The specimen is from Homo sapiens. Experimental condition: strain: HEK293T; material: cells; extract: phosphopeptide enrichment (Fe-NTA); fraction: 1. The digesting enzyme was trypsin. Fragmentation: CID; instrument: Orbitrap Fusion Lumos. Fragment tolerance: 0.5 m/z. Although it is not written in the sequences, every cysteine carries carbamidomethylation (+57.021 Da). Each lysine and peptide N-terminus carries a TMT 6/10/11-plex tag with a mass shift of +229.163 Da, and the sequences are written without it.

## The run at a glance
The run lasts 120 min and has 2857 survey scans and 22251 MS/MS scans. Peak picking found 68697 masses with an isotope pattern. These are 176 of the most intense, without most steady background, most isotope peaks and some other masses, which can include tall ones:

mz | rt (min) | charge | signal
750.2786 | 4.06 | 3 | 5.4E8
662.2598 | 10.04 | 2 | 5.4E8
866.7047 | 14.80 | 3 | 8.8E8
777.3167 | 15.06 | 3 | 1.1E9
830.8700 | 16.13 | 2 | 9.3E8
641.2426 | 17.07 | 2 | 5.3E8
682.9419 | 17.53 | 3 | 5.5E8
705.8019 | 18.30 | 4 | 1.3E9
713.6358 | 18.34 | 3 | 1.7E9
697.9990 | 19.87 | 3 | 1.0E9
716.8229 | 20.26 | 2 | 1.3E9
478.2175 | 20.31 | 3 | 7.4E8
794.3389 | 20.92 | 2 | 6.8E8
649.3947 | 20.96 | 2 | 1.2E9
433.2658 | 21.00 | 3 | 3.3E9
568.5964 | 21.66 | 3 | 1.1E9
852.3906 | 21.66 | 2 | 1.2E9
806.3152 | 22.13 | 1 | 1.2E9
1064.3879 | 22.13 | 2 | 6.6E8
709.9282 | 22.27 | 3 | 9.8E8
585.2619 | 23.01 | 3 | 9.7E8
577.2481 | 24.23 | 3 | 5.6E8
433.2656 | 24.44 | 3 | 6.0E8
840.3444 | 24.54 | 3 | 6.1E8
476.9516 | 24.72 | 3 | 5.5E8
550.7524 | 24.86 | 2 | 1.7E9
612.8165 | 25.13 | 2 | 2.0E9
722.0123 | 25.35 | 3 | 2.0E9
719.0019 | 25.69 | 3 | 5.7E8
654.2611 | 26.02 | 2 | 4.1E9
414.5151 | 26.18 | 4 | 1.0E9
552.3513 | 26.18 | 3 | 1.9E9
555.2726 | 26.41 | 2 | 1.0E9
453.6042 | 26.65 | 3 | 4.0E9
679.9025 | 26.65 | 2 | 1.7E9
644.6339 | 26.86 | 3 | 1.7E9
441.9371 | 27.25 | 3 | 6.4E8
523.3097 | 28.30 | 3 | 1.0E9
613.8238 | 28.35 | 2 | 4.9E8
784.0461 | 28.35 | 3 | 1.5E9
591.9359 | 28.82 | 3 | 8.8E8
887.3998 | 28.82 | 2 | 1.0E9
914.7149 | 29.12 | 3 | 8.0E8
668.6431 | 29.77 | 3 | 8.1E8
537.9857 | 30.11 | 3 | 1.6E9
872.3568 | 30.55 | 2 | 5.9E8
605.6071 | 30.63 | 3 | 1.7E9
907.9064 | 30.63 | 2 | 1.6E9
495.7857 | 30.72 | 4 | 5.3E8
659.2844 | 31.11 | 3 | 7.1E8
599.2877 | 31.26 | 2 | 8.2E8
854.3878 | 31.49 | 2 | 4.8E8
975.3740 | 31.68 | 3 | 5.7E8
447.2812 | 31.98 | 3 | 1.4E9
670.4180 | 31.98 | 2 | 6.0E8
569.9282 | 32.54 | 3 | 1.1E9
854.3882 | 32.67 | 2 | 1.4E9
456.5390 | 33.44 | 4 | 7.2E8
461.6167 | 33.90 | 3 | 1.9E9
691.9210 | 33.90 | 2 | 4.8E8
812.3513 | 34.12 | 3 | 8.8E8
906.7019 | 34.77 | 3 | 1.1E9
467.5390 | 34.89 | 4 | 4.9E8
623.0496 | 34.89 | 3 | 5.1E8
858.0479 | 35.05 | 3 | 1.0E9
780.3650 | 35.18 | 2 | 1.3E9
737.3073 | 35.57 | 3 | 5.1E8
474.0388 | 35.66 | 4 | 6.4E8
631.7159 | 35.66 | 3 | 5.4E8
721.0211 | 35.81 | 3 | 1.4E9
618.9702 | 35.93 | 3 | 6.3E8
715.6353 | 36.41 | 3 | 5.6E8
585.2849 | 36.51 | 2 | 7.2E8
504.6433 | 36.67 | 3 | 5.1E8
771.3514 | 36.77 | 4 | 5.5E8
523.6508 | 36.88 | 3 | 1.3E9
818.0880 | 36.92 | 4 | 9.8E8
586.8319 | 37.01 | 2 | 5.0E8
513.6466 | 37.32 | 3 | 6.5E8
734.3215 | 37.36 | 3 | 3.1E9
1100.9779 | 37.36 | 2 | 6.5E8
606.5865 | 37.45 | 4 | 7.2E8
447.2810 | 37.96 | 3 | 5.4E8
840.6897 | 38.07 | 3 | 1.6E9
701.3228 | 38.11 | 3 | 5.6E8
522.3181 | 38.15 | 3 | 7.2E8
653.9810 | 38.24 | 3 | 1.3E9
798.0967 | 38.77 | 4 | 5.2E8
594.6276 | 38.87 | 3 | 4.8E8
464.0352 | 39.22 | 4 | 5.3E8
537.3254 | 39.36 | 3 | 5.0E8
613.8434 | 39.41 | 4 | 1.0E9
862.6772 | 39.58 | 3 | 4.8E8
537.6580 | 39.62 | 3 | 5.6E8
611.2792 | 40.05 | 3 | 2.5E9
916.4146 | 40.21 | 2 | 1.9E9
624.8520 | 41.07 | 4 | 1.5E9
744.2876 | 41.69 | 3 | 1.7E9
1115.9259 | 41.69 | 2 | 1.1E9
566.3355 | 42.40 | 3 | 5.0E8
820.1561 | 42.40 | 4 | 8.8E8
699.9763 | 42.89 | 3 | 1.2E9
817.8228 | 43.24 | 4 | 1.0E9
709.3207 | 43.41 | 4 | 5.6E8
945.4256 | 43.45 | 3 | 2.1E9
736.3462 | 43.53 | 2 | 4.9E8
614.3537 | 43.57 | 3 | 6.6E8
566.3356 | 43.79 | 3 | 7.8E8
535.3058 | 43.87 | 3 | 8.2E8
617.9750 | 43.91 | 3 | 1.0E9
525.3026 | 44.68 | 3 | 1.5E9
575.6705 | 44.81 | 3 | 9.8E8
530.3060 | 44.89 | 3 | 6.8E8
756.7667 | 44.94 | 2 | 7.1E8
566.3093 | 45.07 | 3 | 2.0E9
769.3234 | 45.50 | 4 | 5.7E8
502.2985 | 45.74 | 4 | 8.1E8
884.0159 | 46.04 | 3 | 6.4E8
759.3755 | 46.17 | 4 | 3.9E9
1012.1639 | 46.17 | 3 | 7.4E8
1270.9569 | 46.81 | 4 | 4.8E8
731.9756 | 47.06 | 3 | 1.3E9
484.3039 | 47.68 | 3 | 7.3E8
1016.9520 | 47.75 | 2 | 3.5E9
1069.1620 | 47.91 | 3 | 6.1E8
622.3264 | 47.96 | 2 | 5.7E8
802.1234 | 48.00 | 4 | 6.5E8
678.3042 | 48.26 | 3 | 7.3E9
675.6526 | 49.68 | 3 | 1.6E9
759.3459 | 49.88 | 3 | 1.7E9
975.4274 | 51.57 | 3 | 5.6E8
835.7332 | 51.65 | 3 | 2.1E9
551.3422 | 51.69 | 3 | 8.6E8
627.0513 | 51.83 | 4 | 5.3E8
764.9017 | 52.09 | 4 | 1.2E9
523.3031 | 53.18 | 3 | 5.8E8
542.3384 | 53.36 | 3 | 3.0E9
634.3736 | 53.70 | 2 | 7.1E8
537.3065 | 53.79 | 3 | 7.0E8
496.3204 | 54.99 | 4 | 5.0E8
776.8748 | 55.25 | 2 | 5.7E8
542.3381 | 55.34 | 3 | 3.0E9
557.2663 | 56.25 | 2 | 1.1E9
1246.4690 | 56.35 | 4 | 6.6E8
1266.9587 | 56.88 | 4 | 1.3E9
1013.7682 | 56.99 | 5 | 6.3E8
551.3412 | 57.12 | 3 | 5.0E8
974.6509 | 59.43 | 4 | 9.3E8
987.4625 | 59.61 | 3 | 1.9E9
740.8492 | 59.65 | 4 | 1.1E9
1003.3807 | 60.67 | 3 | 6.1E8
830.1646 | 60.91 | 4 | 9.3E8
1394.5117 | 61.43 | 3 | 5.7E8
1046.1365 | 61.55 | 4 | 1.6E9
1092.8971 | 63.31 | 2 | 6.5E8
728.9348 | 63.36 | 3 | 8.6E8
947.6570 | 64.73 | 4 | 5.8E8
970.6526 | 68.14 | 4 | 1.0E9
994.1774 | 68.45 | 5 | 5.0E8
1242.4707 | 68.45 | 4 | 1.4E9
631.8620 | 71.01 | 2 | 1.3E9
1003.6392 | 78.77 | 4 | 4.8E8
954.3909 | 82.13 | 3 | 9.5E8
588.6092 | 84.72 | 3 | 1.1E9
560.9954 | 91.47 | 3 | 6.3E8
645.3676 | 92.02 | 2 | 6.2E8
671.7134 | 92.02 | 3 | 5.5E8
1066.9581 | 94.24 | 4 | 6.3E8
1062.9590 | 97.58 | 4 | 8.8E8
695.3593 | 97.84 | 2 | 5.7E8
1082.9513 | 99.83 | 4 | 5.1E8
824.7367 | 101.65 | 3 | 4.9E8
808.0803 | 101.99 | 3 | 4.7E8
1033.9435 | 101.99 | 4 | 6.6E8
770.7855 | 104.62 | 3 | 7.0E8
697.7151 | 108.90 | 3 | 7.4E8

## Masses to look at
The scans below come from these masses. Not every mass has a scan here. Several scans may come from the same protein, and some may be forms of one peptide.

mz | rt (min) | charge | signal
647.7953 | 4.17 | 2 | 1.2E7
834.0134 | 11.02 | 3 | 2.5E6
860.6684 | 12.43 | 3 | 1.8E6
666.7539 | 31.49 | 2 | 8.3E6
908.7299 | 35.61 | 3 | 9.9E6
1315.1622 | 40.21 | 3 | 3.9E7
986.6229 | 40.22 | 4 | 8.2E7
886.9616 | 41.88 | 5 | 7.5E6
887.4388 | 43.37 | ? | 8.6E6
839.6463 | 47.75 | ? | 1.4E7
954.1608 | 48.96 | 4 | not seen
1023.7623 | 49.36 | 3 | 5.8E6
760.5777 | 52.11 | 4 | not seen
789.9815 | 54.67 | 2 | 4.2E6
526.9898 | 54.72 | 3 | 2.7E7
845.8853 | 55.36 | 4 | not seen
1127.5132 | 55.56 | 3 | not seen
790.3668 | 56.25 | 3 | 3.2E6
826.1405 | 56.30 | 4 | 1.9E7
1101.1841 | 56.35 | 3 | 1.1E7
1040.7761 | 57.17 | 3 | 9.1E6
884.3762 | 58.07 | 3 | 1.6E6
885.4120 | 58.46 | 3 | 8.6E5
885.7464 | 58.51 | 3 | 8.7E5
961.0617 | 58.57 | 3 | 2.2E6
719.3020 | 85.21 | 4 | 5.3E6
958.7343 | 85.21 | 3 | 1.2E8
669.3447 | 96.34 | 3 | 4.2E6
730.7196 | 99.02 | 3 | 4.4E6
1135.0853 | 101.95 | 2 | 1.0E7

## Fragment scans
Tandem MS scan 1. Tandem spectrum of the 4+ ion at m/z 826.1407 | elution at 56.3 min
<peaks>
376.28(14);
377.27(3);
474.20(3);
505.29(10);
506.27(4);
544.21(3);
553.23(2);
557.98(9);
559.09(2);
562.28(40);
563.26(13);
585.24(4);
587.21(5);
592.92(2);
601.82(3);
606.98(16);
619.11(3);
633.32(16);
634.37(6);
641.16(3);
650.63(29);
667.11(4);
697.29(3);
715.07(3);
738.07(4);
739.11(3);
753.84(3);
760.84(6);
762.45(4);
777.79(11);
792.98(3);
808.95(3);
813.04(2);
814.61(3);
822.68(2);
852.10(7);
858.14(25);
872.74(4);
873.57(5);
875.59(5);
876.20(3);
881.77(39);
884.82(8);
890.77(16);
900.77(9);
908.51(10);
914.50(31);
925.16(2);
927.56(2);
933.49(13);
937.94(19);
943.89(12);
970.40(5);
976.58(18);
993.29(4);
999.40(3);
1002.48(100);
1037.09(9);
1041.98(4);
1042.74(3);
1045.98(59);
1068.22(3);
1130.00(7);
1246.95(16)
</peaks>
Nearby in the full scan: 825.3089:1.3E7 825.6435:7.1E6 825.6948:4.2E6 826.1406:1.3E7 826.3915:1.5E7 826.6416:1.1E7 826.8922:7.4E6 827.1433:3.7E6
Hits:
- EDLPAEN(deam)GETKTEESPAS(ph)DEAGEK (90%)
Protein: Non-histone chromosomal protein HMG-14 (HMGN1, P05114)
Annotation:
| m/z | ion |
|---|---|
| 376.28 | y1 |
| 505.29 | y2 |
| 562.28 | y3 |
| 633.32 | y4 |
| 762.45 | y5 |
| 606.98 | y9^2 |
| 474.20 | b2 |
| 587.21 | b3 |
| 937.94 | b13^2 |
| 1002.48 | b14^2 |
| 1045.98 | b15^2 |
| 377.27 | y1 13C |
| 506.27 | y2 13C |
| 563.26 | y3 13C |
| 634.37 | y4 13C |

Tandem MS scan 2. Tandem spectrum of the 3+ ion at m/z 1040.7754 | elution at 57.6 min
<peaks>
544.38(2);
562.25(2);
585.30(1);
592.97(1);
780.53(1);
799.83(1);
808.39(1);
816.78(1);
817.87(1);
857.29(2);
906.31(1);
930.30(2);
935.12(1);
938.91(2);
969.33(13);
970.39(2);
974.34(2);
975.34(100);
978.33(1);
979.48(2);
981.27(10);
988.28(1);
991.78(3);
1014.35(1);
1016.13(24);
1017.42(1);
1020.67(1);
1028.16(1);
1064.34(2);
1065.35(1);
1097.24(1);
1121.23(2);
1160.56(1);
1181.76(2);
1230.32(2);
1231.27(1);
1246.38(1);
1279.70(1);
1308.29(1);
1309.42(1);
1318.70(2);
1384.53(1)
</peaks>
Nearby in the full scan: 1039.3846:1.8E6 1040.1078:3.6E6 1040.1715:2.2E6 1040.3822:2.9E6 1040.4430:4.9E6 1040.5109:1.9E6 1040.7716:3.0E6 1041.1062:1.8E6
Hits: no reliable match

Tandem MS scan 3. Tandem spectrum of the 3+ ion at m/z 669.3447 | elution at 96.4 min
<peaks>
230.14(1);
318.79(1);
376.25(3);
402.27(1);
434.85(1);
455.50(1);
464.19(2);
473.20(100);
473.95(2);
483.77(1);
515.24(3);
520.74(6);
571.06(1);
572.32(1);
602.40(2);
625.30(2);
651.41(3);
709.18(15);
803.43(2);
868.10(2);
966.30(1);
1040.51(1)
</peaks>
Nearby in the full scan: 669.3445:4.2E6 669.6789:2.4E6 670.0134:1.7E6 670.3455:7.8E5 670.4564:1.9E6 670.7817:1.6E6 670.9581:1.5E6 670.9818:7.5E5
Hits:
- GLPAMNNLYS(ph)PYK (90%)
Protein: One cut domain family member 2 (ONECUT2, O95948)
Annotation:
| m/z | ion |
|---|---|
| 376.25 | y1 |
| 803.43 | y4 |
| 1040.51 | b8 |
| 520.74 | b8^2 |

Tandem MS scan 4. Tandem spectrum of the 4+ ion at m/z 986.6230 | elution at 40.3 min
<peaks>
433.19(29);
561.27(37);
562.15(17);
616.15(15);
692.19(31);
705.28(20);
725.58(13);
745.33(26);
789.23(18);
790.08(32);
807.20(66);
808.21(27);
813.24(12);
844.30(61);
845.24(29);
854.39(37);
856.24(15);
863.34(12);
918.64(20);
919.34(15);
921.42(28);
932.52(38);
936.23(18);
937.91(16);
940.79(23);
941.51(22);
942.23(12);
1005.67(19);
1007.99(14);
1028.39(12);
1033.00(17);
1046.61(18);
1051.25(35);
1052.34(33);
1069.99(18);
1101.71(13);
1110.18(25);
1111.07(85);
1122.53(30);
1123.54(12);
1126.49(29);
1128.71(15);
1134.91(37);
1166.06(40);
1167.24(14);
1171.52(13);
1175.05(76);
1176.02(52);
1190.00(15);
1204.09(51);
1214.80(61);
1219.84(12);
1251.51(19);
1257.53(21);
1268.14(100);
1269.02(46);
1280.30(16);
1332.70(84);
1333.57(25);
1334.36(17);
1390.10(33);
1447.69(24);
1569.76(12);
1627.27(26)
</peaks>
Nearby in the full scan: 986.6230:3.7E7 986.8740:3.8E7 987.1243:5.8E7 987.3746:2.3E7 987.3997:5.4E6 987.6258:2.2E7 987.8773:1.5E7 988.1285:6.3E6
Hits:
- QEEEVDYES(ph)EEEEEREGEENDDEDMQEER (98%)
Protein: DNA-directed RNA polymerase I subunit RPA1 (POLR1A, O95602)
Annotation:
| m/z | ion |
|---|---|
| 433.19 | y3 |
| 561.27 | y4 |
| 692.19 | y5 |
| 807.20 | y6 |
| 936.23 | y7 |
| 1051.25 | y8 |
| 1280.30 | y10 |
| 705.28 | y11^2 |
| 940.79 | y15^2 |
| 1005.67 | y16^2 |
| 1069.99 | y17^2 |
| 1134.91 | y18^2 |
| 616.15 | b3 |
| 745.33 | b4 |
| 844.30 | b5 |
| 1122.53 | b7 |
| 1251.51 | b8 |
| 1175.05 | b16^2 |
| 1268.14 | b18^2 |
| 1332.70 | b19^2 |
| 789.23 | y6-H2O |
| 942.23 | b6-NH3 |
| 1110.18 | y26^3 or b15^2 |
| 1166.06 | y9 or b16-H2O^2 |
| 1190.00 | y19-H2O^2 or y28-H2O^3 |
| 562.15 | y4 13C |
| 808.21 | y6 13C |
| 845.24 | b5 13C |
| 1123.54 | b7 13C |

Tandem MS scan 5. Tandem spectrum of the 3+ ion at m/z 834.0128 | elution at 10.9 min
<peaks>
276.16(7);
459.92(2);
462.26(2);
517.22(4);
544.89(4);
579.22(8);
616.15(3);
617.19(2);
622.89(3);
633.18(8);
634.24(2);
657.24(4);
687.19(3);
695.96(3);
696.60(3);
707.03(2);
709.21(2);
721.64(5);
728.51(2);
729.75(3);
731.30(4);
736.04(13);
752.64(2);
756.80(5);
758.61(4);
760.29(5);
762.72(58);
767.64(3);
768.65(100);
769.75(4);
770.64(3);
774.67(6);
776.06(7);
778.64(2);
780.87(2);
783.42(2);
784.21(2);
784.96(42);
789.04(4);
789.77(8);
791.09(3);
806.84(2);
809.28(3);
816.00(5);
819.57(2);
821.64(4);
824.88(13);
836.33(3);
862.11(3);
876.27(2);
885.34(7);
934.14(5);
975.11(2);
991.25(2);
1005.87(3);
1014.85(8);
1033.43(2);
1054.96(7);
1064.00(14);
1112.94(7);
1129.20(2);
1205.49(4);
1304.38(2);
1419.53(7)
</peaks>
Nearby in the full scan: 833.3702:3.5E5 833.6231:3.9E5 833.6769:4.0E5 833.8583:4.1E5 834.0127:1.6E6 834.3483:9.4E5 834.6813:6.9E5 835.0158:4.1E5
Hits:
- EEENKSS(ph)S(ph)EGGDAGNDTR (55%)
- EEENKS(ph)S(ph)SEGGDAGNDTR (35%)
- EEENKS(ph)SS(ph)EGGDAGNDTR (10%)
These differ only in where the modification sits.
Protein: Hepatoma-derived growth factor-related protein 3 (HDGFL3, Q9Y3E1)
Annotation (first sequence):
| m/z | ion |
|---|---|
| 276.16 | y2 |
| 633.18 | y6 |
| 544.89 | b5^2 |
| 1112.94 | b16^2 |
| 836.33 | y14-H3PO4^2 |
| 1064.00 | b16-H3PO4^2 |
| 579.22 | b6-H2O^2 or y11^2 |
| 634.24 | y6 13C |

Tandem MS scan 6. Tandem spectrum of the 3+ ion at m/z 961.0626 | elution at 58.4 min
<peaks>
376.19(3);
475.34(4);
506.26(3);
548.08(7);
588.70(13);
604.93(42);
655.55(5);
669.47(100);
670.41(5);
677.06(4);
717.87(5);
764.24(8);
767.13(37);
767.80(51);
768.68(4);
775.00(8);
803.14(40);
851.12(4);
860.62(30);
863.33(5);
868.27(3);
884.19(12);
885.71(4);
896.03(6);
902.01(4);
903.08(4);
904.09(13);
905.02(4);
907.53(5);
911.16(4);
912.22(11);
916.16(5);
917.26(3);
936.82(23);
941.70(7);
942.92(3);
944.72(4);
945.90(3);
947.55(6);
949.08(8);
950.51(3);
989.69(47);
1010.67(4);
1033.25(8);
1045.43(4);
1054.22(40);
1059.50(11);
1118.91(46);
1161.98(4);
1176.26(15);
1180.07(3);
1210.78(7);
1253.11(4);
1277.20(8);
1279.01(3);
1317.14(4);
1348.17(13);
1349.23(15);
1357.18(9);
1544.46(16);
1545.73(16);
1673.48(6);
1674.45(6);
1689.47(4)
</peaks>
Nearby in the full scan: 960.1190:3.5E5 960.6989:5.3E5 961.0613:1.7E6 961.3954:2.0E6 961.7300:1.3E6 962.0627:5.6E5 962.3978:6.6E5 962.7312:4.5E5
Hits:
- FEEESKEPVADEEEEDS(ph)DDD (99%)
Protein: Methylosome subunit pICln (CLNS1A, P54105)
Annotation:
| m/z | ion |
|---|---|
| 775.00 | y6 |
| 904.09 | y7 |
| 1033.25 | y8 |
| 1277.20 | y10 |
| 1348.17 | y11 |
| 1544.46 | y13 |
| 1673.48 | y14 |
| 1059.50 | y16^2 |
| 1253.11 | y19^2 |
| 506.26 | b2 |
| 764.24 | b4 |
| 604.93 | b6^2 |
| 669.47 | b7^2 |
| 717.87 | b8^2 |
| 767.80 | b9^2 |
| 803.14 | b10^2 |
| 860.62 | b11^2 |
| 989.69 | b13^2 |
| 1054.22 | b14^2 |
| 1118.91 | b15^2 |
| 1176.26 | b16^2 |
| 1317.14 | b18^2 |
| 548.08 | y5-H3PO4 |
| 677.06 | y6-H3PO4 |
| 1349.23 | y12-H3PO4 |
| 1210.78 | b17-H3PO4^2 |
| 905.02 | y7 13C |
| 1674.45 | y14 13C |

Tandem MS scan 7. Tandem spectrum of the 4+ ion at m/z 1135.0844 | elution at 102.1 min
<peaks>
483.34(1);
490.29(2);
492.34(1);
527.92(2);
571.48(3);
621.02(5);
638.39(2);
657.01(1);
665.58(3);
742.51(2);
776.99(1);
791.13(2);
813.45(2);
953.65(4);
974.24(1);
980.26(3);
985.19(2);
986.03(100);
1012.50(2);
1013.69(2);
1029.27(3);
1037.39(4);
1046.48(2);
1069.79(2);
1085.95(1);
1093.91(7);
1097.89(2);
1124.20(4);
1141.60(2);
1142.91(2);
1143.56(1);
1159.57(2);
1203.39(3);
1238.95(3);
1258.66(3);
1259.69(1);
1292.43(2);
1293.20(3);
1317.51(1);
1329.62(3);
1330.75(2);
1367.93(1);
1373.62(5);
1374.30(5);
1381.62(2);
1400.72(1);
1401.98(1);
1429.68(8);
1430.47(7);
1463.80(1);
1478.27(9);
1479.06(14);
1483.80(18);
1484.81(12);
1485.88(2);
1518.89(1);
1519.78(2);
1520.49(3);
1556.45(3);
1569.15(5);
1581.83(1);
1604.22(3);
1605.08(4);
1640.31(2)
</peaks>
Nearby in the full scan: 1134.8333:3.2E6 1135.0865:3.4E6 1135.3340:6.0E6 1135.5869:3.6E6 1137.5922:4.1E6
Hits:
- IFPPETSASVAAT(ph)PPPSTASAPAAVN(deam)SSASADKPLSNMK as its M+1 isotope (80%)
- IFPPETSASVAAT(ph)PPPSTASAPAAVNSSASADKPLSN(deam)MK as its M+1 isotope (5%)
Protein: Poly [ADP-ribose] polymerase 1 (PARP1, P09874)
Annotation (first sequence):
| m/z | ion |
|---|---|
| 1124.20 | y18^2 |
| 1203.39 | y20^2 |
| 1429.68 | y25^2 |
| 953.65 | y25^3 |
| 1478.27 | y26^2 |
| 986.03 | y26^3 |
| 1604.22 | y28^2 |
| 1329.62 | b11 |
| 1373.62 | y8-NH3 |
| 1519.78 | y27-H3PO4^2 |
| 1483.80 | b13-H3PO4 |
| 1330.75 | b11 13C |
| 1484.81 | b13-H3PO4 13C |

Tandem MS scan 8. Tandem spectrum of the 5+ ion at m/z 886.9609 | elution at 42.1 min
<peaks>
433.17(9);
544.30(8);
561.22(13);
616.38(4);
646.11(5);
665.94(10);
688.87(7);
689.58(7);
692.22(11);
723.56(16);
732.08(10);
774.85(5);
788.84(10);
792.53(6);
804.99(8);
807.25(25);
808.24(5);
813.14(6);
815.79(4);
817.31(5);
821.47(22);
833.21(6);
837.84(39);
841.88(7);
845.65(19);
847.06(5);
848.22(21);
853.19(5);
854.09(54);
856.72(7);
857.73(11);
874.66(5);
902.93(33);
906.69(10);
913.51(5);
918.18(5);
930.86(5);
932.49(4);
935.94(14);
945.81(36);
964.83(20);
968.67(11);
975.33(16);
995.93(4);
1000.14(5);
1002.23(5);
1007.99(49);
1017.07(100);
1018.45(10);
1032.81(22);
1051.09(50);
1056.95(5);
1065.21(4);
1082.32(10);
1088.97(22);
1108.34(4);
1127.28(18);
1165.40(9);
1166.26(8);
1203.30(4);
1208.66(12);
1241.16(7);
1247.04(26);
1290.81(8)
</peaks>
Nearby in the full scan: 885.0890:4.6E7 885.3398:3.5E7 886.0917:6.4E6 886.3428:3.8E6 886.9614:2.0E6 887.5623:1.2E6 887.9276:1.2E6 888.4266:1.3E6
Hits:
- EKQEEEVDYES(ph)EEEEEREGEENDDEDMQEER as its M+1 isotope (90%)
Protein: DNA-directed RNA polymerase I subunit RPA1 (POLR1A, O95602)
Annotation:
| m/z | ion |
|---|---|
| 433.17 | y3 |
| 561.22 | y4 |
| 692.22 | y5 |
| 807.25 | y6 |
| 616.38 | b6^2 |
| 665.94 | b7^2 |
| 723.56 | b8^2 |
| 804.99 | b9^2 |
| 902.93 | b17^3 |
| 945.81 | b18^3 |
| 964.83 | b19^3 |
| 1007.99 | b20^3 |
| 1051.09 | b21^3 |
| 1088.97 | b22^3 |
| 1127.28 | b23^3 |
| 1208.66 | b25^3 |
| 1247.04 | b26^3 |
| 968.67 | b12-H3PO4^2 |
| 808.24 | y6 13C |

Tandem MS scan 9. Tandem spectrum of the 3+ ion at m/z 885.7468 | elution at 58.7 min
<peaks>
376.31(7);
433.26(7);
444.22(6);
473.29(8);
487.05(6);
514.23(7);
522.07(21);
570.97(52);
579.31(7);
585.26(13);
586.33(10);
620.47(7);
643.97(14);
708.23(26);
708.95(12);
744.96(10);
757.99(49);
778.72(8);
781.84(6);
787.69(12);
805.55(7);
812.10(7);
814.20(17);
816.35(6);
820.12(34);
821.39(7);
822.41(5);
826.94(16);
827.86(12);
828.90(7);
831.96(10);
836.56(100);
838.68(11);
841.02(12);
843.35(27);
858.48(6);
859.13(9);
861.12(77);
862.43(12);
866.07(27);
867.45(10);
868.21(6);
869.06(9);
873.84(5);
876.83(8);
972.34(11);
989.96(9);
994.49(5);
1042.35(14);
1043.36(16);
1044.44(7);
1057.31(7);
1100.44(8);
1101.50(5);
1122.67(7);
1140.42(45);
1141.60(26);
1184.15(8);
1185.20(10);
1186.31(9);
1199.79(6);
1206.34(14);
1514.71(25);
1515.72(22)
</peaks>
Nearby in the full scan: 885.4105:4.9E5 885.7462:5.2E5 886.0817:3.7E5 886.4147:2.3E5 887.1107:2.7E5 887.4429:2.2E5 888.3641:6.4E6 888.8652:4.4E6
Hits:
- GQEADLEAGGEEVPEAN(deam)GS(ph)AGK as its M+1 isotope (70%)
Protein: Cell growth-regulating nucleolar protein (LYAR, Q9NX58), if the peptide is right
Annotation:
| m/z | ion |
|---|---|
| 376.31 | y1 |
| 433.26 | y2 |
| 1043.36 | y8 |
| 1140.42 | y9 |
| 570.97 | y9^2 |
| 972.34 | b7 |
| 1100.44 | b9 |
| 643.97 | b11^2 |
| 708.23 | b12^2 |
| 1514.71 | b13 |
| 757.99 | b13^2 |
| 816.35 | y7-H3PO4 |
| 473.29 | y8-H3PO4^2 |
| 843.35 | y6 or b6 |
| 1044.44 | y8 13C |
| 1101.50 | b9 13C |
| 1515.72 | b13 13C |

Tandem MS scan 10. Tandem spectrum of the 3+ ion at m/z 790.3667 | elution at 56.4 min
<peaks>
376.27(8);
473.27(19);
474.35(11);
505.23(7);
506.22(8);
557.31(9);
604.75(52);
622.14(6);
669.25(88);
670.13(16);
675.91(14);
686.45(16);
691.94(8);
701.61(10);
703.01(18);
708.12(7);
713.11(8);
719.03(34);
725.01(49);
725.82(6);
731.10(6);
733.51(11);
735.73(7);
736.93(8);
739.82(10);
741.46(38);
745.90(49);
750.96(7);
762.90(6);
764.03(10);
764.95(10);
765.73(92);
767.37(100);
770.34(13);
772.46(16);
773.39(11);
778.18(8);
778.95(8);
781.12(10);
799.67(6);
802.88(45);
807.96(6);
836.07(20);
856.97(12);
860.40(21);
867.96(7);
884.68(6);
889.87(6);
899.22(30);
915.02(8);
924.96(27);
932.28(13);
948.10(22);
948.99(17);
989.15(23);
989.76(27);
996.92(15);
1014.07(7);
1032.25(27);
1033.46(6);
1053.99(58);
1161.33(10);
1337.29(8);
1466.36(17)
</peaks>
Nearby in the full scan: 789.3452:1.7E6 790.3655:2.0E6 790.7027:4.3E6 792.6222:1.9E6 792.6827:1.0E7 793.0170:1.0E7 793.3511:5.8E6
Compared with scan 6, the neutral mass is about 512.09 Da lighter. The peaks in common include scan 6's b2, b6^2, b7^2, b9^2, b10^2, b11^2, b13^2 and b14^2. Moved by the same mass, divided by the ion's charge: that scan's y10 to 764.95 (y6 here), y11 to 836.07 (y7 here), y13 to 1032.25 (y9 here), y14 to 1161.33 (y10 here), y19^2 to 996.92 (y15^2 here).
Hits:
- FEEESKEPVADEEEED (99%)
Protein: Methylosome subunit pICln (CLNS1A, P54105)
Annotation:
| m/z | ion |
|---|---|
| 764.95 | y6 |
| 836.07 | y7 |
| 1032.25 | y9 |
| 1161.33 | y10 |
| 867.96 | y13^2 |
| 932.28 | y14^2 |
| 996.92 | y15^2 |
| 506.22 | b2 |
| 604.75 | b6^2 |
| 669.25 | b7^2 |
| 767.37 | b9^2 |
| 802.88 | b10^2 |
| 860.40 | b11^2 |
| 924.96 | b12^2 |
| 989.76 | b13^2 |
| 1053.99 | b14^2 |
| 750.96 | y11-H2O^2 |

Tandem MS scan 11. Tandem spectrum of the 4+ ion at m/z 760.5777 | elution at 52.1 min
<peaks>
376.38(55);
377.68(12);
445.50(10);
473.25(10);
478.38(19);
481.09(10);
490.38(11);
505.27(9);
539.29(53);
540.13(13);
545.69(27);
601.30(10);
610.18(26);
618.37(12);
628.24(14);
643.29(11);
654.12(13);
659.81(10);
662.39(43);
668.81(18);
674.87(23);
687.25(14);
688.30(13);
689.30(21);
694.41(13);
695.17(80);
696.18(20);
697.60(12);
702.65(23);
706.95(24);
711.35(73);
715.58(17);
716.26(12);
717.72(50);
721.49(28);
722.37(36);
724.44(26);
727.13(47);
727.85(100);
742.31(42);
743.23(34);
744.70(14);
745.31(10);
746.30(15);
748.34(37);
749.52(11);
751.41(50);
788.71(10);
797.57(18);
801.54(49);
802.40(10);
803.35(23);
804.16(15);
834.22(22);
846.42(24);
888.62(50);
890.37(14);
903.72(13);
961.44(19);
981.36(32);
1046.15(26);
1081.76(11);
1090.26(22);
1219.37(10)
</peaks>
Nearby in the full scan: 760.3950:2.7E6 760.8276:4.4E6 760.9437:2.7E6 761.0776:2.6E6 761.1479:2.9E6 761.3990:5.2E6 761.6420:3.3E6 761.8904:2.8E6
Hits:
- TEGDEEAEEEQEENLEAS(ph)GDYK (99%)
Protein: X-ray repair cross-complementing protein 6 (XRCC6, P12956)
Annotation:
| m/z | ion |
|---|---|
| 376.38 | y1 |
| 539.29 | y2 |
| 711.35 | y4 |
| 717.72 | y10^2 |
| 846.42 | y12^2 |
| 890.37 | b6 |
| 961.44 | b7 |
| 1090.26 | b8 |
| 1219.37 | b9 |
| 803.35 | b12^2 |
| 981.36 | b15^2 |
| 1046.15 | b16^2 |
| 1081.76 | b17^2 |
| 694.41 | y4-NH3 |
| 797.57 | y12-H3PO4^2 |
| 540.13 | y2 13C |

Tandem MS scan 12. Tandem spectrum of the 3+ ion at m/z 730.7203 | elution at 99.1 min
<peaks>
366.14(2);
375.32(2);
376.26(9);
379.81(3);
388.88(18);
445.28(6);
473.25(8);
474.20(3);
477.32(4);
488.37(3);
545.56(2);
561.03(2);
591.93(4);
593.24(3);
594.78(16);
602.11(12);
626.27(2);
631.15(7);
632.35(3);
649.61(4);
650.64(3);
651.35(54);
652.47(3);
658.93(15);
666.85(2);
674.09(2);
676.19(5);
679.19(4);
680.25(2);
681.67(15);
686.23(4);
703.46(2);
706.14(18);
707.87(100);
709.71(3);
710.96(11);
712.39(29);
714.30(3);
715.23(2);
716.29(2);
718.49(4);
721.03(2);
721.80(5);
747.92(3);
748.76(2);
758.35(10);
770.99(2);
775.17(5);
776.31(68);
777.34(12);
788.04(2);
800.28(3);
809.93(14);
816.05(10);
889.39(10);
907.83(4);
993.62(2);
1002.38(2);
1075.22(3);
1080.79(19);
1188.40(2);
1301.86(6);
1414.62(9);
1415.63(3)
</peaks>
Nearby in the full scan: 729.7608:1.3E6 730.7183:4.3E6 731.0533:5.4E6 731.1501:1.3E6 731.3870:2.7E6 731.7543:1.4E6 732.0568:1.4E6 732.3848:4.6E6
Hits:
- TFNTS(ph)TGGLLLPSDTK (45%)
- TFNTST(ph)GGLLLPSDTK (30%)
- TFNT(ph)STGGLLLPSDTK (15%)
- T(ph)FNTSTGGLLLPSDTK (10%)
These differ only in where the modification sits.
Protein: X-ray repair cross-complementing protein 6 (XRCC6, P12956)
Annotation (first sequence):
| m/z | ion |
|---|---|
| 376.26 | y1 |
| 477.32 | y2 |
| 776.31 | y5 |
| 388.88 | y5^2 |
| 889.39 | y6 |
| 445.28 | y6^2 |
| 1188.40 | b9 |
| 594.78 | b9^2 |
| 651.35 | b10^2 |
| 1414.62 | b11 |
| 707.87 | b11^2 |
| 907.83 | b15^2 |
| 758.35 | y5-H2O |
| 602.11 | b10-H3PO4^2 |
| 658.93 | b11-H3PO4^2 |
| 777.34 | y5 13C |
| 1415.63 | b11 13C |

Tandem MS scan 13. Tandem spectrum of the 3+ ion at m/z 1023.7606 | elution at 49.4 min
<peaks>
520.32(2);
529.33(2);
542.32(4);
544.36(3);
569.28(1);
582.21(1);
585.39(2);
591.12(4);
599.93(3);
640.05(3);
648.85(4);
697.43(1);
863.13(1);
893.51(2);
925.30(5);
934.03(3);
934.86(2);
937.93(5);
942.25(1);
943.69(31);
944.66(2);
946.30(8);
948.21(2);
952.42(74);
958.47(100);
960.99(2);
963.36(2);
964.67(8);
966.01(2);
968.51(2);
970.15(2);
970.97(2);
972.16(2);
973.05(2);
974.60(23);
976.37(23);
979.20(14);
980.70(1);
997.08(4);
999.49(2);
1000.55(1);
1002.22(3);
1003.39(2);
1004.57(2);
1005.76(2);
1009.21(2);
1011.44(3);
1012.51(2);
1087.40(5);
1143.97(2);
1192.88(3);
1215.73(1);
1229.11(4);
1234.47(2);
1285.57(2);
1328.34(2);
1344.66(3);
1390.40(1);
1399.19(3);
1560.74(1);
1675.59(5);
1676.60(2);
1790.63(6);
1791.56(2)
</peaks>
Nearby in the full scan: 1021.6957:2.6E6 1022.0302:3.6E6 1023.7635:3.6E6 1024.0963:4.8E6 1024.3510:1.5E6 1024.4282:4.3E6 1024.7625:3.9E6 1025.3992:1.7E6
Hits:
- SPDEATAADQESEDDLS(ph)ASRT(ph)SLER (35%)
- SPDEATAADQESEDDLS(ph)ASRTS(ph)LER (25%)
- SPDEATAADQESEDDLS(ph)AS(ph)RTSLER (10%)
- SPDEATAADQESEDDLSAS(ph)RT(ph)SLER (10%)
These differ only in where the modification sits.
Protein: FERM, ARHGEF and pleckstrin domain-containing protein 1 (FARP1, Q9Y4F1), if the peptide is right
Annotation (first sequence):
| m/z | ion |
|---|---|
| 1087.40 | b9 |
| 544.36 | b9^2 |
| 1344.66 | b11 |
| 1675.59 | b14 |
| 1790.63 | b15 |
| 952.42 | b16^2 |
| 1192.88 | b20^2 |
| 591.12 | y10-H3PO4^2 |
| 648.85 | y11-H3PO4^2 |
| 943.69 | b16-H2O^2 |
| 1399.19 | b24-H3PO4^2 |
| 1676.60 | b14 13C |
| 1791.56 | b15 13C |

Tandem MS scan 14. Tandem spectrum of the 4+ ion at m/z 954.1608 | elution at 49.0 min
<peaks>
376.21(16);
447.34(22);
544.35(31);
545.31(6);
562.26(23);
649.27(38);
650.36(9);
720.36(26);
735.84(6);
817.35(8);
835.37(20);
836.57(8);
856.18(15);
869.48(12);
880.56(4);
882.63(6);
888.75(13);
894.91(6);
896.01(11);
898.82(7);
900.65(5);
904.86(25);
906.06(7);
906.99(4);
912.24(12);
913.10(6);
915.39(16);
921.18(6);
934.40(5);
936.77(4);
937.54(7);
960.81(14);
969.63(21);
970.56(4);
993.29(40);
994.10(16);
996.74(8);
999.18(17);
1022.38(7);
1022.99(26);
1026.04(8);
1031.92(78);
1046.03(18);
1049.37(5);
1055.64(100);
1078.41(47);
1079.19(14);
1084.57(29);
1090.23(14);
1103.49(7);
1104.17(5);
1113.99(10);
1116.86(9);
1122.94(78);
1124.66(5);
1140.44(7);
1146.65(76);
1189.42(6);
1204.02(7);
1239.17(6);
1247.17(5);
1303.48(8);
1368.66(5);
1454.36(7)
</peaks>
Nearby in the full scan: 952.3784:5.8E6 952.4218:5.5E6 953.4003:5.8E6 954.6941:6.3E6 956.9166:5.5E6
Hits:
- S(ph)RGEQEGDEEEEGHIVDAEAEEGDADASDAK as its M+1 isotope (95%)
Protein: DNA-directed RNA polymerase I subunit RPA1 (POLR1A, O95602)
Annotation:
| m/z | ion |
|---|---|
| 376.21 | y1 |
| 447.34 | y2 |
| 562.26 | y3 |
| 649.27 | y4 |
| 720.36 | y5 |
| 835.37 | y6 |
| 1078.41 | y9 |
| 1046.03 | b16^2 |
| 1103.49 | b17^2 |
| 1239.17 | b20^2 |
| 1303.48 | b21^2 |
| 869.48 | b21^3 |
| 969.63 | b24^3 |
| 993.29 | b25^3 |
| 1031.92 | b26^3 |
| 1055.64 | b27^3 |
| 1084.57 | b28^3 |
| 1122.94 | b29^3 |
| 1146.65 | b30^3 |
| 817.35 | y6-H2O |
| 999.18 | b26-H3PO4^3 |
| 1022.99 | b27-H3PO4^3 |
| 1113.99 | b30-H3PO4^3 |
| 1090.23 | b18-H3PO4^2 or b29-H3PO4^3 |
| 650.36 | y4 13C |
| 836.57 | y6 13C |

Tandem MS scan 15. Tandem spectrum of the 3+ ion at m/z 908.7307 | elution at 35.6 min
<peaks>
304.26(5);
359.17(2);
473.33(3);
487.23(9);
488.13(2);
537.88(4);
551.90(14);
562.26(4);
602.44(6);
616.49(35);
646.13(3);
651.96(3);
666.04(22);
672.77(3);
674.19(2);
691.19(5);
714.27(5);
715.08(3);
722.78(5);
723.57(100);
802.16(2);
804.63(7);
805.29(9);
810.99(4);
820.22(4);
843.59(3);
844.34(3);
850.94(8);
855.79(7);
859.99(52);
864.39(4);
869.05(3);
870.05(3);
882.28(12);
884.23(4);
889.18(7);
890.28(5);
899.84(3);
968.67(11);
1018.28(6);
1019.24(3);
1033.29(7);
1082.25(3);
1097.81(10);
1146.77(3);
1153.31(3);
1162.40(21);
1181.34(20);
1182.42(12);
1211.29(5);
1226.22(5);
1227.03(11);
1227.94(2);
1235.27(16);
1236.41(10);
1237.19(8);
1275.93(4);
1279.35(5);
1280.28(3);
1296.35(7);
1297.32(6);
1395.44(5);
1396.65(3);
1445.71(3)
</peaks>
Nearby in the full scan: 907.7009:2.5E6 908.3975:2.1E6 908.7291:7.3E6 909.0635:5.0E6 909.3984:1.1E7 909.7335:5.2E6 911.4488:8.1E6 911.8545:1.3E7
Hits:
- EKQEEEVDYES(ph)EEEEER (99%)
Protein: DNA-directed RNA polymerase I subunit RPA1 (POLR1A, O95602)
Annotation:
| m/z | ion |
|---|---|
| 304.26 | y2 |
| 562.26 | y4 |
| 691.19 | y5 |
| 820.22 | y6 |
| 1279.35 | y9 |
| 359.17 | b1 |
| 487.23 | b4^2 |
| 551.90 | b5^2 |
| 616.49 | b6^2 |
| 666.04 | b7^2 |
| 1445.71 | b8 |
| 723.57 | b8^2 |
| 805.29 | b9^2 |
| 1082.25 | b13^2 |
| 1146.77 | b14^2 |
| 1211.29 | b15^2 |
| 1181.34 | y9-H3PO4 |
| 968.67 | b12-H3PO4^2 |
| 1033.29 | b13-H3PO4^2 |
| 1097.81 | b14-H3PO4^2 |
| 1162.40 | b15-H3PO4^2 |
| 1227.03 | b16-H3PO4^2 |
| 1182.42 | y9-H3PO4 13C |
| 1280.28 | y9 13C |

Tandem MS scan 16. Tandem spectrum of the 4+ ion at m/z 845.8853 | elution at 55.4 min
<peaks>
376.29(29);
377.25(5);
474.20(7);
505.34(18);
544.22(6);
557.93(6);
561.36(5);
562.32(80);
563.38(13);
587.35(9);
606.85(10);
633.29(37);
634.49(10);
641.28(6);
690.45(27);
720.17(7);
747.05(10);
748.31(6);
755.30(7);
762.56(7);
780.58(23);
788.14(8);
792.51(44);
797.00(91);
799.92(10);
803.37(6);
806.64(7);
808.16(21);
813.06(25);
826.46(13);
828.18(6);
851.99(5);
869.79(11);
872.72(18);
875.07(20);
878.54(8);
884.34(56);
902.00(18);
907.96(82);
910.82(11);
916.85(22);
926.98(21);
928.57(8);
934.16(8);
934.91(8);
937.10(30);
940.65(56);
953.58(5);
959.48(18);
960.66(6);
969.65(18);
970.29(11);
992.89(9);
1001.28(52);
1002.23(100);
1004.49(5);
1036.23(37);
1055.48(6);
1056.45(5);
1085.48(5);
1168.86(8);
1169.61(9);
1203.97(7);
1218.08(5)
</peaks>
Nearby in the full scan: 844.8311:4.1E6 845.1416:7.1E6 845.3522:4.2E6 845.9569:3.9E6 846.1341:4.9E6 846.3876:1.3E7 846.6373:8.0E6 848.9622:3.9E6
Against scan 1, this peptide measures about 78.98 Da heavier. The peaks in common include that scan's b2, b3, y1, y2, y3, y4 and y9^2.
Hits:
- EDLPAENGETKTEES(ph)PAS(ph)DEAGEK (95%)
Protein: Non-histone chromosomal protein HMG-14 (HMGN1, P05114)
Annotation:
| m/z | ion |
|---|---|
| 376.29 | y1 |
| 505.34 | y2 |
| 562.32 | y3 |
| 633.29 | y4 |
| 606.85 | y9^2 |
| 690.45 | y10^2 |
| 869.79 | y13^2 |
| 474.20 | b2 |
| 587.35 | b3 |
| 755.30 | b5 |
| 884.34 | b6 |
| 1055.48 | b8 |
| 872.72 | b12^2 |
| 937.10 | b13^2 |
| 1001.28 | b14^2 |
| 544.22 | y3-H2O |
| 557.93 | y9-H3PO4^2 |
| 641.28 | y10-H3PO4^2 |
| 1036.23 | b15-H3PO4^2 |
| 377.25 | y1 13C |
| 563.38 | y3 13C |

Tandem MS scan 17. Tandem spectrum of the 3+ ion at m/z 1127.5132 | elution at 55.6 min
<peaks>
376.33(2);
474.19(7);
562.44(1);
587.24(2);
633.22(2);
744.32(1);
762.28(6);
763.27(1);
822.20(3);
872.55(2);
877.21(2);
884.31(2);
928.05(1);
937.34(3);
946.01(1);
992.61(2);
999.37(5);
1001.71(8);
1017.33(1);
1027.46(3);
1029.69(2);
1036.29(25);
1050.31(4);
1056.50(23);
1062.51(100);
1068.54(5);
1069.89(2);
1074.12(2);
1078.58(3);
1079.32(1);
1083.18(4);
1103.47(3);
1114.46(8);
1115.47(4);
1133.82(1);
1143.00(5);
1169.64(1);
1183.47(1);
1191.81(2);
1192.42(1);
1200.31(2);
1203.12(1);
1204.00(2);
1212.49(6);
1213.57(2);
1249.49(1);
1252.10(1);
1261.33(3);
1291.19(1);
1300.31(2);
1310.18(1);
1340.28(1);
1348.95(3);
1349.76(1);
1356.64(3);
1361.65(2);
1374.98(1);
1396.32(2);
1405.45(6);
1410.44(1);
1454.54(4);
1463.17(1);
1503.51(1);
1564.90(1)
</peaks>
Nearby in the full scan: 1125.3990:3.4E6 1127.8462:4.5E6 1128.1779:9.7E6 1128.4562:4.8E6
Same neutral mass as scan 16, in a different charge state and at about the same time. Shared peaks include that scan's b2, b3, b12^2 and b14^2.
Hits:
- EDLPAENGETKTEES(ph)PAS(ph)DEAGEK (90%)
- EDLPAENGETKT(ph)EESPAS(ph)DEAGEK (5%)
These differ only in where the modification sits.
Protein: Non-histone chromosomal protein HMG-14 (HMGN1, P05114)
Annotation (first sequence):
| m/z | ion |
|---|---|
| 1212.49 | y9 |
| 474.19 | b2 |
| 587.24 | b3 |
| 872.55 | b12^2 |
| 1001.71 | b14^2 |
| 999.37 | y14-H3PO4^2 |
| 1143.00 | y17-H3PO4^2 |
| 1300.31 | y20-H3PO4^2 |
| 1036.29 | b15-H3PO4^2 |
| 1204.00 | b18-H3PO4^2 |
| 1261.33 | b19-H3PO4^2 |
| 1213.57 | y9 13C |

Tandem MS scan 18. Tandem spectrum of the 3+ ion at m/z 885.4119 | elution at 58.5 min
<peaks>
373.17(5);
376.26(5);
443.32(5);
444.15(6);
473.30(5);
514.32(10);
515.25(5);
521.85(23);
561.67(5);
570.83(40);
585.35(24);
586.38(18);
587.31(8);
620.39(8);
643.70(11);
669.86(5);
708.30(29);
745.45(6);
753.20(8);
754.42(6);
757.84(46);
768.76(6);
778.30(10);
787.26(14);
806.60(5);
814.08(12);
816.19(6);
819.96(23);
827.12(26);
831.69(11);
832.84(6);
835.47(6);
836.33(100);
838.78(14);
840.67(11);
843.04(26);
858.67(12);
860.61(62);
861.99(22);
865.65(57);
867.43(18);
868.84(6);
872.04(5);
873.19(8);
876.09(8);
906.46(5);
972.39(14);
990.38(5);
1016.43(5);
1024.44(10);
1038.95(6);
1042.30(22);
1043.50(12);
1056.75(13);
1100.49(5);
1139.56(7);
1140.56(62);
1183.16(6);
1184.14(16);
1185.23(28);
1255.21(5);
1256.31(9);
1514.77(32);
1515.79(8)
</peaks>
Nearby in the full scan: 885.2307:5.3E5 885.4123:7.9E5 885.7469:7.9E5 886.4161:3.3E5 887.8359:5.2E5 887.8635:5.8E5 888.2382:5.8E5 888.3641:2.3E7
Hits:
- GQEADLEAGGEEVPEAN(deam)GS(ph)AGK (85%)
Protein: Cell growth-regulating nucleolar protein (LYAR, Q9NX58)
Annotation:
| m/z | ion |
|---|---|
| 376.26 | y1 |
| 1140.56 | y9 |
| 570.83 | y9^2 |
| 620.39 | y10^2 |
| 778.30 | y13^2 |
| 972.39 | b7 |
| 1100.49 | b9 |
| 643.70 | b11^2 |
| 708.30 | b12^2 |
| 1514.77 | b13 |
| 757.84 | b13^2 |
| 745.45 | y6-H3PO4 |
| 373.17 | y6-H3PO4^2 |
| 473.30 | y8-H3PO4^2 |
| 521.85 | y9-H3PO4^2 |
| 1139.56 | b10-H2O |
| 861.99 | b15-H2O^2 |
| 1515.79 | b13 13C |

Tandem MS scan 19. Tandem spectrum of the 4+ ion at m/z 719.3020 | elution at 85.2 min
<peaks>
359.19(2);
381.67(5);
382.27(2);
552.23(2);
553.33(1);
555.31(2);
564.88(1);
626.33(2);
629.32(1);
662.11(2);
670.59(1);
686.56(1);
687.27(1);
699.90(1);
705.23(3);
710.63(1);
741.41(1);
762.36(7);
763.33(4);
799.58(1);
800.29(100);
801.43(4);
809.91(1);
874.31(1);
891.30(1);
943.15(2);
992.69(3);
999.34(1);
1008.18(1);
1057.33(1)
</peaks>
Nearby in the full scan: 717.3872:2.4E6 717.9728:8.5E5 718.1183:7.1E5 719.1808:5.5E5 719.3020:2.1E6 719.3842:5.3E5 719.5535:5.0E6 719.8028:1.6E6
Hits:
- EPVADEEEEDS(ph)DDDVEPITEFR (90%)
Protein: Methylosome subunit pICln (CLNS1A, P54105)
Annotation:
| m/z | ion |
|---|---|
| 552.23 | y4 |
| 762.36 | y6 |
| 381.67 | y6^2 |
| 555.31 | b3 |
| 800.29 | y13-H2O^2 |
| 763.33 | y6 13C |

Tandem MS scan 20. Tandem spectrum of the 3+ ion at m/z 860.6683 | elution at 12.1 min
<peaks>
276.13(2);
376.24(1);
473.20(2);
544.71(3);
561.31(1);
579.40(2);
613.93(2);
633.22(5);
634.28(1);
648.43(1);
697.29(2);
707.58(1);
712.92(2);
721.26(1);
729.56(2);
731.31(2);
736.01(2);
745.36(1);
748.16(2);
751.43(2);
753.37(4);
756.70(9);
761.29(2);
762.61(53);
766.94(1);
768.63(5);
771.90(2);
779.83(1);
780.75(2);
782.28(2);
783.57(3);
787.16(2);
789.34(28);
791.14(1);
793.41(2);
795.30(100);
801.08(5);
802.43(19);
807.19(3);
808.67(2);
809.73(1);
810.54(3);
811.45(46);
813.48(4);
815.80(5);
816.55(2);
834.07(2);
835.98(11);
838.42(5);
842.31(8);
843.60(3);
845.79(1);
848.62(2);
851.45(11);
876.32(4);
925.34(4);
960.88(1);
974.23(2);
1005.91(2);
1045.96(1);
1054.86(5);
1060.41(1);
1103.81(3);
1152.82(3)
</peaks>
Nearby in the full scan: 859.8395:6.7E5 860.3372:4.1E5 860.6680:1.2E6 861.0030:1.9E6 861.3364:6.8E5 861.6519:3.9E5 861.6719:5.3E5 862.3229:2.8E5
Hits:
- EEENKS(ph)S(ph)S(ph)EGGDAGNDTR (90%)
Protein: Hepatoma-derived growth factor-related protein 3 (HDGFL3, Q9Y3E1)
Annotation:
| m/z | ion |
|---|---|
| 276.13 | y2 |
| 633.22 | y6 |
| 795.30 | b8^2 |
| 1152.82 | b16^2 |
| 876.32 | y14-H3PO4^2 |
| 1103.81 | b16-H3PO4^2 |
| 634.28 | y6 13C |

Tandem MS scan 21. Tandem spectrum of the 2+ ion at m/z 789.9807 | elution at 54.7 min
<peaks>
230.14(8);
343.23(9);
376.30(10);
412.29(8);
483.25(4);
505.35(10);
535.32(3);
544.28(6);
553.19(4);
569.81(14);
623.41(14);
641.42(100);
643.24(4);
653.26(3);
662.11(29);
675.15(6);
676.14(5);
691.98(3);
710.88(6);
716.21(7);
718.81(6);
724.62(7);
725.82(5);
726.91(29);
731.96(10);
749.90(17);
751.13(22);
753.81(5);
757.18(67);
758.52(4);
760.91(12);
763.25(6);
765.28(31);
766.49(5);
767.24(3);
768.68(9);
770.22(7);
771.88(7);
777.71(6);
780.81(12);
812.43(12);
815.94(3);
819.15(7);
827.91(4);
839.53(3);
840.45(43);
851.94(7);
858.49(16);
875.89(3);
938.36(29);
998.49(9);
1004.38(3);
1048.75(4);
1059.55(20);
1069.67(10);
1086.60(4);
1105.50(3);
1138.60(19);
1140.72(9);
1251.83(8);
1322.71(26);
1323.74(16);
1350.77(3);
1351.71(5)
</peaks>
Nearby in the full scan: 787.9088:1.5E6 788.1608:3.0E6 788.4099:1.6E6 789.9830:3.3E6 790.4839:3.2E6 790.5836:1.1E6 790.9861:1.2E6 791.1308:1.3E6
Hits:
- LS(ph)AKPPAK (99%)
Protein: Non-histone chromosomal protein HMG-14 (HMGN1, P05114)
Annotation:
| m/z | ion |
|---|---|
| 376.30 | y1 |
| 544.28 | y3 |
| 641.42 | y4 |
| 998.49 | y5 |
| 1069.67 | y6 |
| 535.32 | y6^2 |
| 343.23 | b1 |
| 938.36 | b4 |
| 623.41 | y4-H2O |
| 1138.60 | y7-H3PO4 |
| 569.81 | y7-H3PO4^2 |
| 412.29 | b2-H3PO4 |
| 483.25 | b3-H3PO4 |
| 840.45 | b4-H3PO4 |
| 1105.50 | b7-H3PO4 |
| 553.19 | a3 |
| 780.81 | precursor-H2O^2 |

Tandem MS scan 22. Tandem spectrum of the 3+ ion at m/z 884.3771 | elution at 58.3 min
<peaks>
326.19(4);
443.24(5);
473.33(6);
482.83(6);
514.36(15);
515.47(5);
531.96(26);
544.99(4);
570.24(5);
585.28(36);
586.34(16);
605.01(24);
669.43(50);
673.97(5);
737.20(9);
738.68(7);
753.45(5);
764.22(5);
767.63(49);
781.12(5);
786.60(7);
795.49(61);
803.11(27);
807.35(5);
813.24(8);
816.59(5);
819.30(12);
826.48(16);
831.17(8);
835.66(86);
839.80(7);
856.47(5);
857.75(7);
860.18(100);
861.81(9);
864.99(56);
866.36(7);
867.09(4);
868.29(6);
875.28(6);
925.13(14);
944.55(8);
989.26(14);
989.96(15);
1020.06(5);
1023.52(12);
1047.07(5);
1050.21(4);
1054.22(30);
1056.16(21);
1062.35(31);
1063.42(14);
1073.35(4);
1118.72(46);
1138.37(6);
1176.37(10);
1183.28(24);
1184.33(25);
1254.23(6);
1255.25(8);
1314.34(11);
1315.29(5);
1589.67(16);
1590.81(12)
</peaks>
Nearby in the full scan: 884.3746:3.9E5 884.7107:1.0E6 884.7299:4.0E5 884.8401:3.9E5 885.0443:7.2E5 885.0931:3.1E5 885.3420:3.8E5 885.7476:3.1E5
Against scan 6, this peptide measures about 230.06 Da lighter. The peaks in common include that scan's b6^2, b7^2, b9^2, b11^2, b13^2, b14^2, b15^2 and b16^2. Moved by the same mass, divided by the ion's charge: that scan's y6 to 544.99 (y4 here), y7 to 673.97 (y5 here), y10 to 1047.07 (y8 here), y13 to 1314.34 (y11 here), y16^2 to 944.55 (y14^2 here).
Hits:
- FEEESKEPVADEEEEDS(ph)D (99%)
Protein: Methylosome subunit pICln (CLNS1A, P54105)
Annotation:
| m/z | ion |
|---|---|
| 544.99 | y4 |
| 673.97 | y5 |
| 1047.07 | y8 |
| 1314.34 | y11 |
| 944.55 | y14^2 |
| 1073.35 | y16^2 |
| 764.22 | b4 |
| 605.01 | b6^2 |
| 669.43 | b7^2 |
| 767.63 | b9^2 |
| 860.18 | b11^2 |
| 925.13 | b12^2 |
| 989.96 | b13^2 |
| 1054.22 | b14^2 |
| 1118.72 | b15^2 |
| 1176.37 | b16^2 |
| 803.11 | y6 or b10^2 |
| 1315.29 | y11 13C |

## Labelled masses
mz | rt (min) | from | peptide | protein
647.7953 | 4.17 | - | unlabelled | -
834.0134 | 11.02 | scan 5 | EEENKSS(ph)S(ph)EGGDAGNDTR (site uncertain) | HDGFL3
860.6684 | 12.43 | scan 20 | EEENKS(ph)S(ph)S(ph)EGGDAGNDTR | HDGFL3
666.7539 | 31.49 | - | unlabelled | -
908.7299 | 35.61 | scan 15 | EKQEEEVDYES(ph)EEEEER | POLR1A
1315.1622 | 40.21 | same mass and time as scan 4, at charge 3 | QEEEVDYES(ph)EEEEEREGEENDDEDMQEER | POLR1A
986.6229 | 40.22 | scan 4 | QEEEVDYES(ph)EEEEEREGEENDDEDMQEER | POLR1A
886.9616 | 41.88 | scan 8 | EKQEEEVDYES(ph)EEEEEREGEENDDEDMQEER as its M+1 isotope | POLR1A
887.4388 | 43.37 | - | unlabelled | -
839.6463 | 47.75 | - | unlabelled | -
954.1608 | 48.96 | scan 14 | S(ph)RGEQEGDEEEEGHIVDAEAEEGDADASDAK as its M+1 isotope | POLR1A
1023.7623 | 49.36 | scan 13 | SPDEATAADQESEDDLS(ph)ASRT(ph)SLER (only a guess) | FARP1, if the peptide is right
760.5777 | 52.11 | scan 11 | TEGDEEAEEEQEENLEAS(ph)GDYK | XRCC6
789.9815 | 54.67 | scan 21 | LS(ph)AKPPAK | HMGN1
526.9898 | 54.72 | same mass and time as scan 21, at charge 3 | LS(ph)AKPPAK | HMGN1
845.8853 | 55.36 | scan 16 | EDLPAENGETKTEES(ph)PAS(ph)DEAGEK | HMGN1
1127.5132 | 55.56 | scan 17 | EDLPAENGETKTEES(ph)PAS(ph)DEAGEK (site uncertain) | HMGN1
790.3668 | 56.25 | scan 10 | FEEESKEPVADEEEED | CLNS1A
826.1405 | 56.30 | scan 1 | EDLPAEN(deam)GETKTEESPAS(ph)DEAGEK | HMGN1
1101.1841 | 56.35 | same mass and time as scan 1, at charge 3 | EDLPAEN(deam)GETKTEESPAS(ph)DEAGEK | HMGN1
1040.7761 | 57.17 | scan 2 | unlabelled | -
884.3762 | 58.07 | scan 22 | FEEESKEPVADEEEEDS(ph)D | CLNS1A
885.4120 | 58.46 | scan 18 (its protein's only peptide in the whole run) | GQEADLEAGGEEVPEAN(deam)GS(ph)AGK | LYAR (rests on one peptide)
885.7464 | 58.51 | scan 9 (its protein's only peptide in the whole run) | GQEADLEAGGEEVPEAN(deam)GS(ph)AGK as its M+1 isotope (uncertain) | LYAR, if the peptide is right (rests on one peptide)
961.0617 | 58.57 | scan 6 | FEEESKEPVADEEEEDS(ph)DDD | CLNS1A
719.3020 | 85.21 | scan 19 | EPVADEEEEDS(ph)DDDVEPITEFR | CLNS1A
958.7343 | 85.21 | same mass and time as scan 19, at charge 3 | EPVADEEEEDS(ph)DDDVEPITEFR | CLNS1A
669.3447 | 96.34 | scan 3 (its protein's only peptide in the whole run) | GLPAMNNLYS(ph)PYK | ONECUT2 (rests on one peptide)
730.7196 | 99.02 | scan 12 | TFNTS(ph)TGGLLLPSDTK (site uncertain) | XRCC6
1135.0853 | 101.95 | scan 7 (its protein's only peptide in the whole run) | IFPPETSASVAAT(ph)PPPSTASAPAAVN(deam)SSASADKPLSNMK as its M+1 isotope (uncertain) | PARP1 (rests on one peptide)

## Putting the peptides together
- Scans 1, 16, 17 and 21: 2 peptides of Non-histone chromosomal protein HMG-14 (HMGN1, P05114). These scans cover residues 24-31 and 72-95 of its 100 residues.
- Scans 4, 8, 14 and 15: 4 peptides of DNA-directed RNA polymerase I subunit RPA1 (POLR1A, O95602). These scans cover residues 1386-1416 and 1419-1449 of its 1720 residues.
- Scans 6, 10, 19 and 22: 4 peptides of Methylosome subunit pICln (CLNS1A, P54105). These scans cover residues 86-113 of its 237 residues.
- Scans 11 and 12: 2 peptides of X-ray repair cross-complementing protein 6 (XRCC6, P12956). These scans cover residues 10-31 and 302-317 of its 609 residues.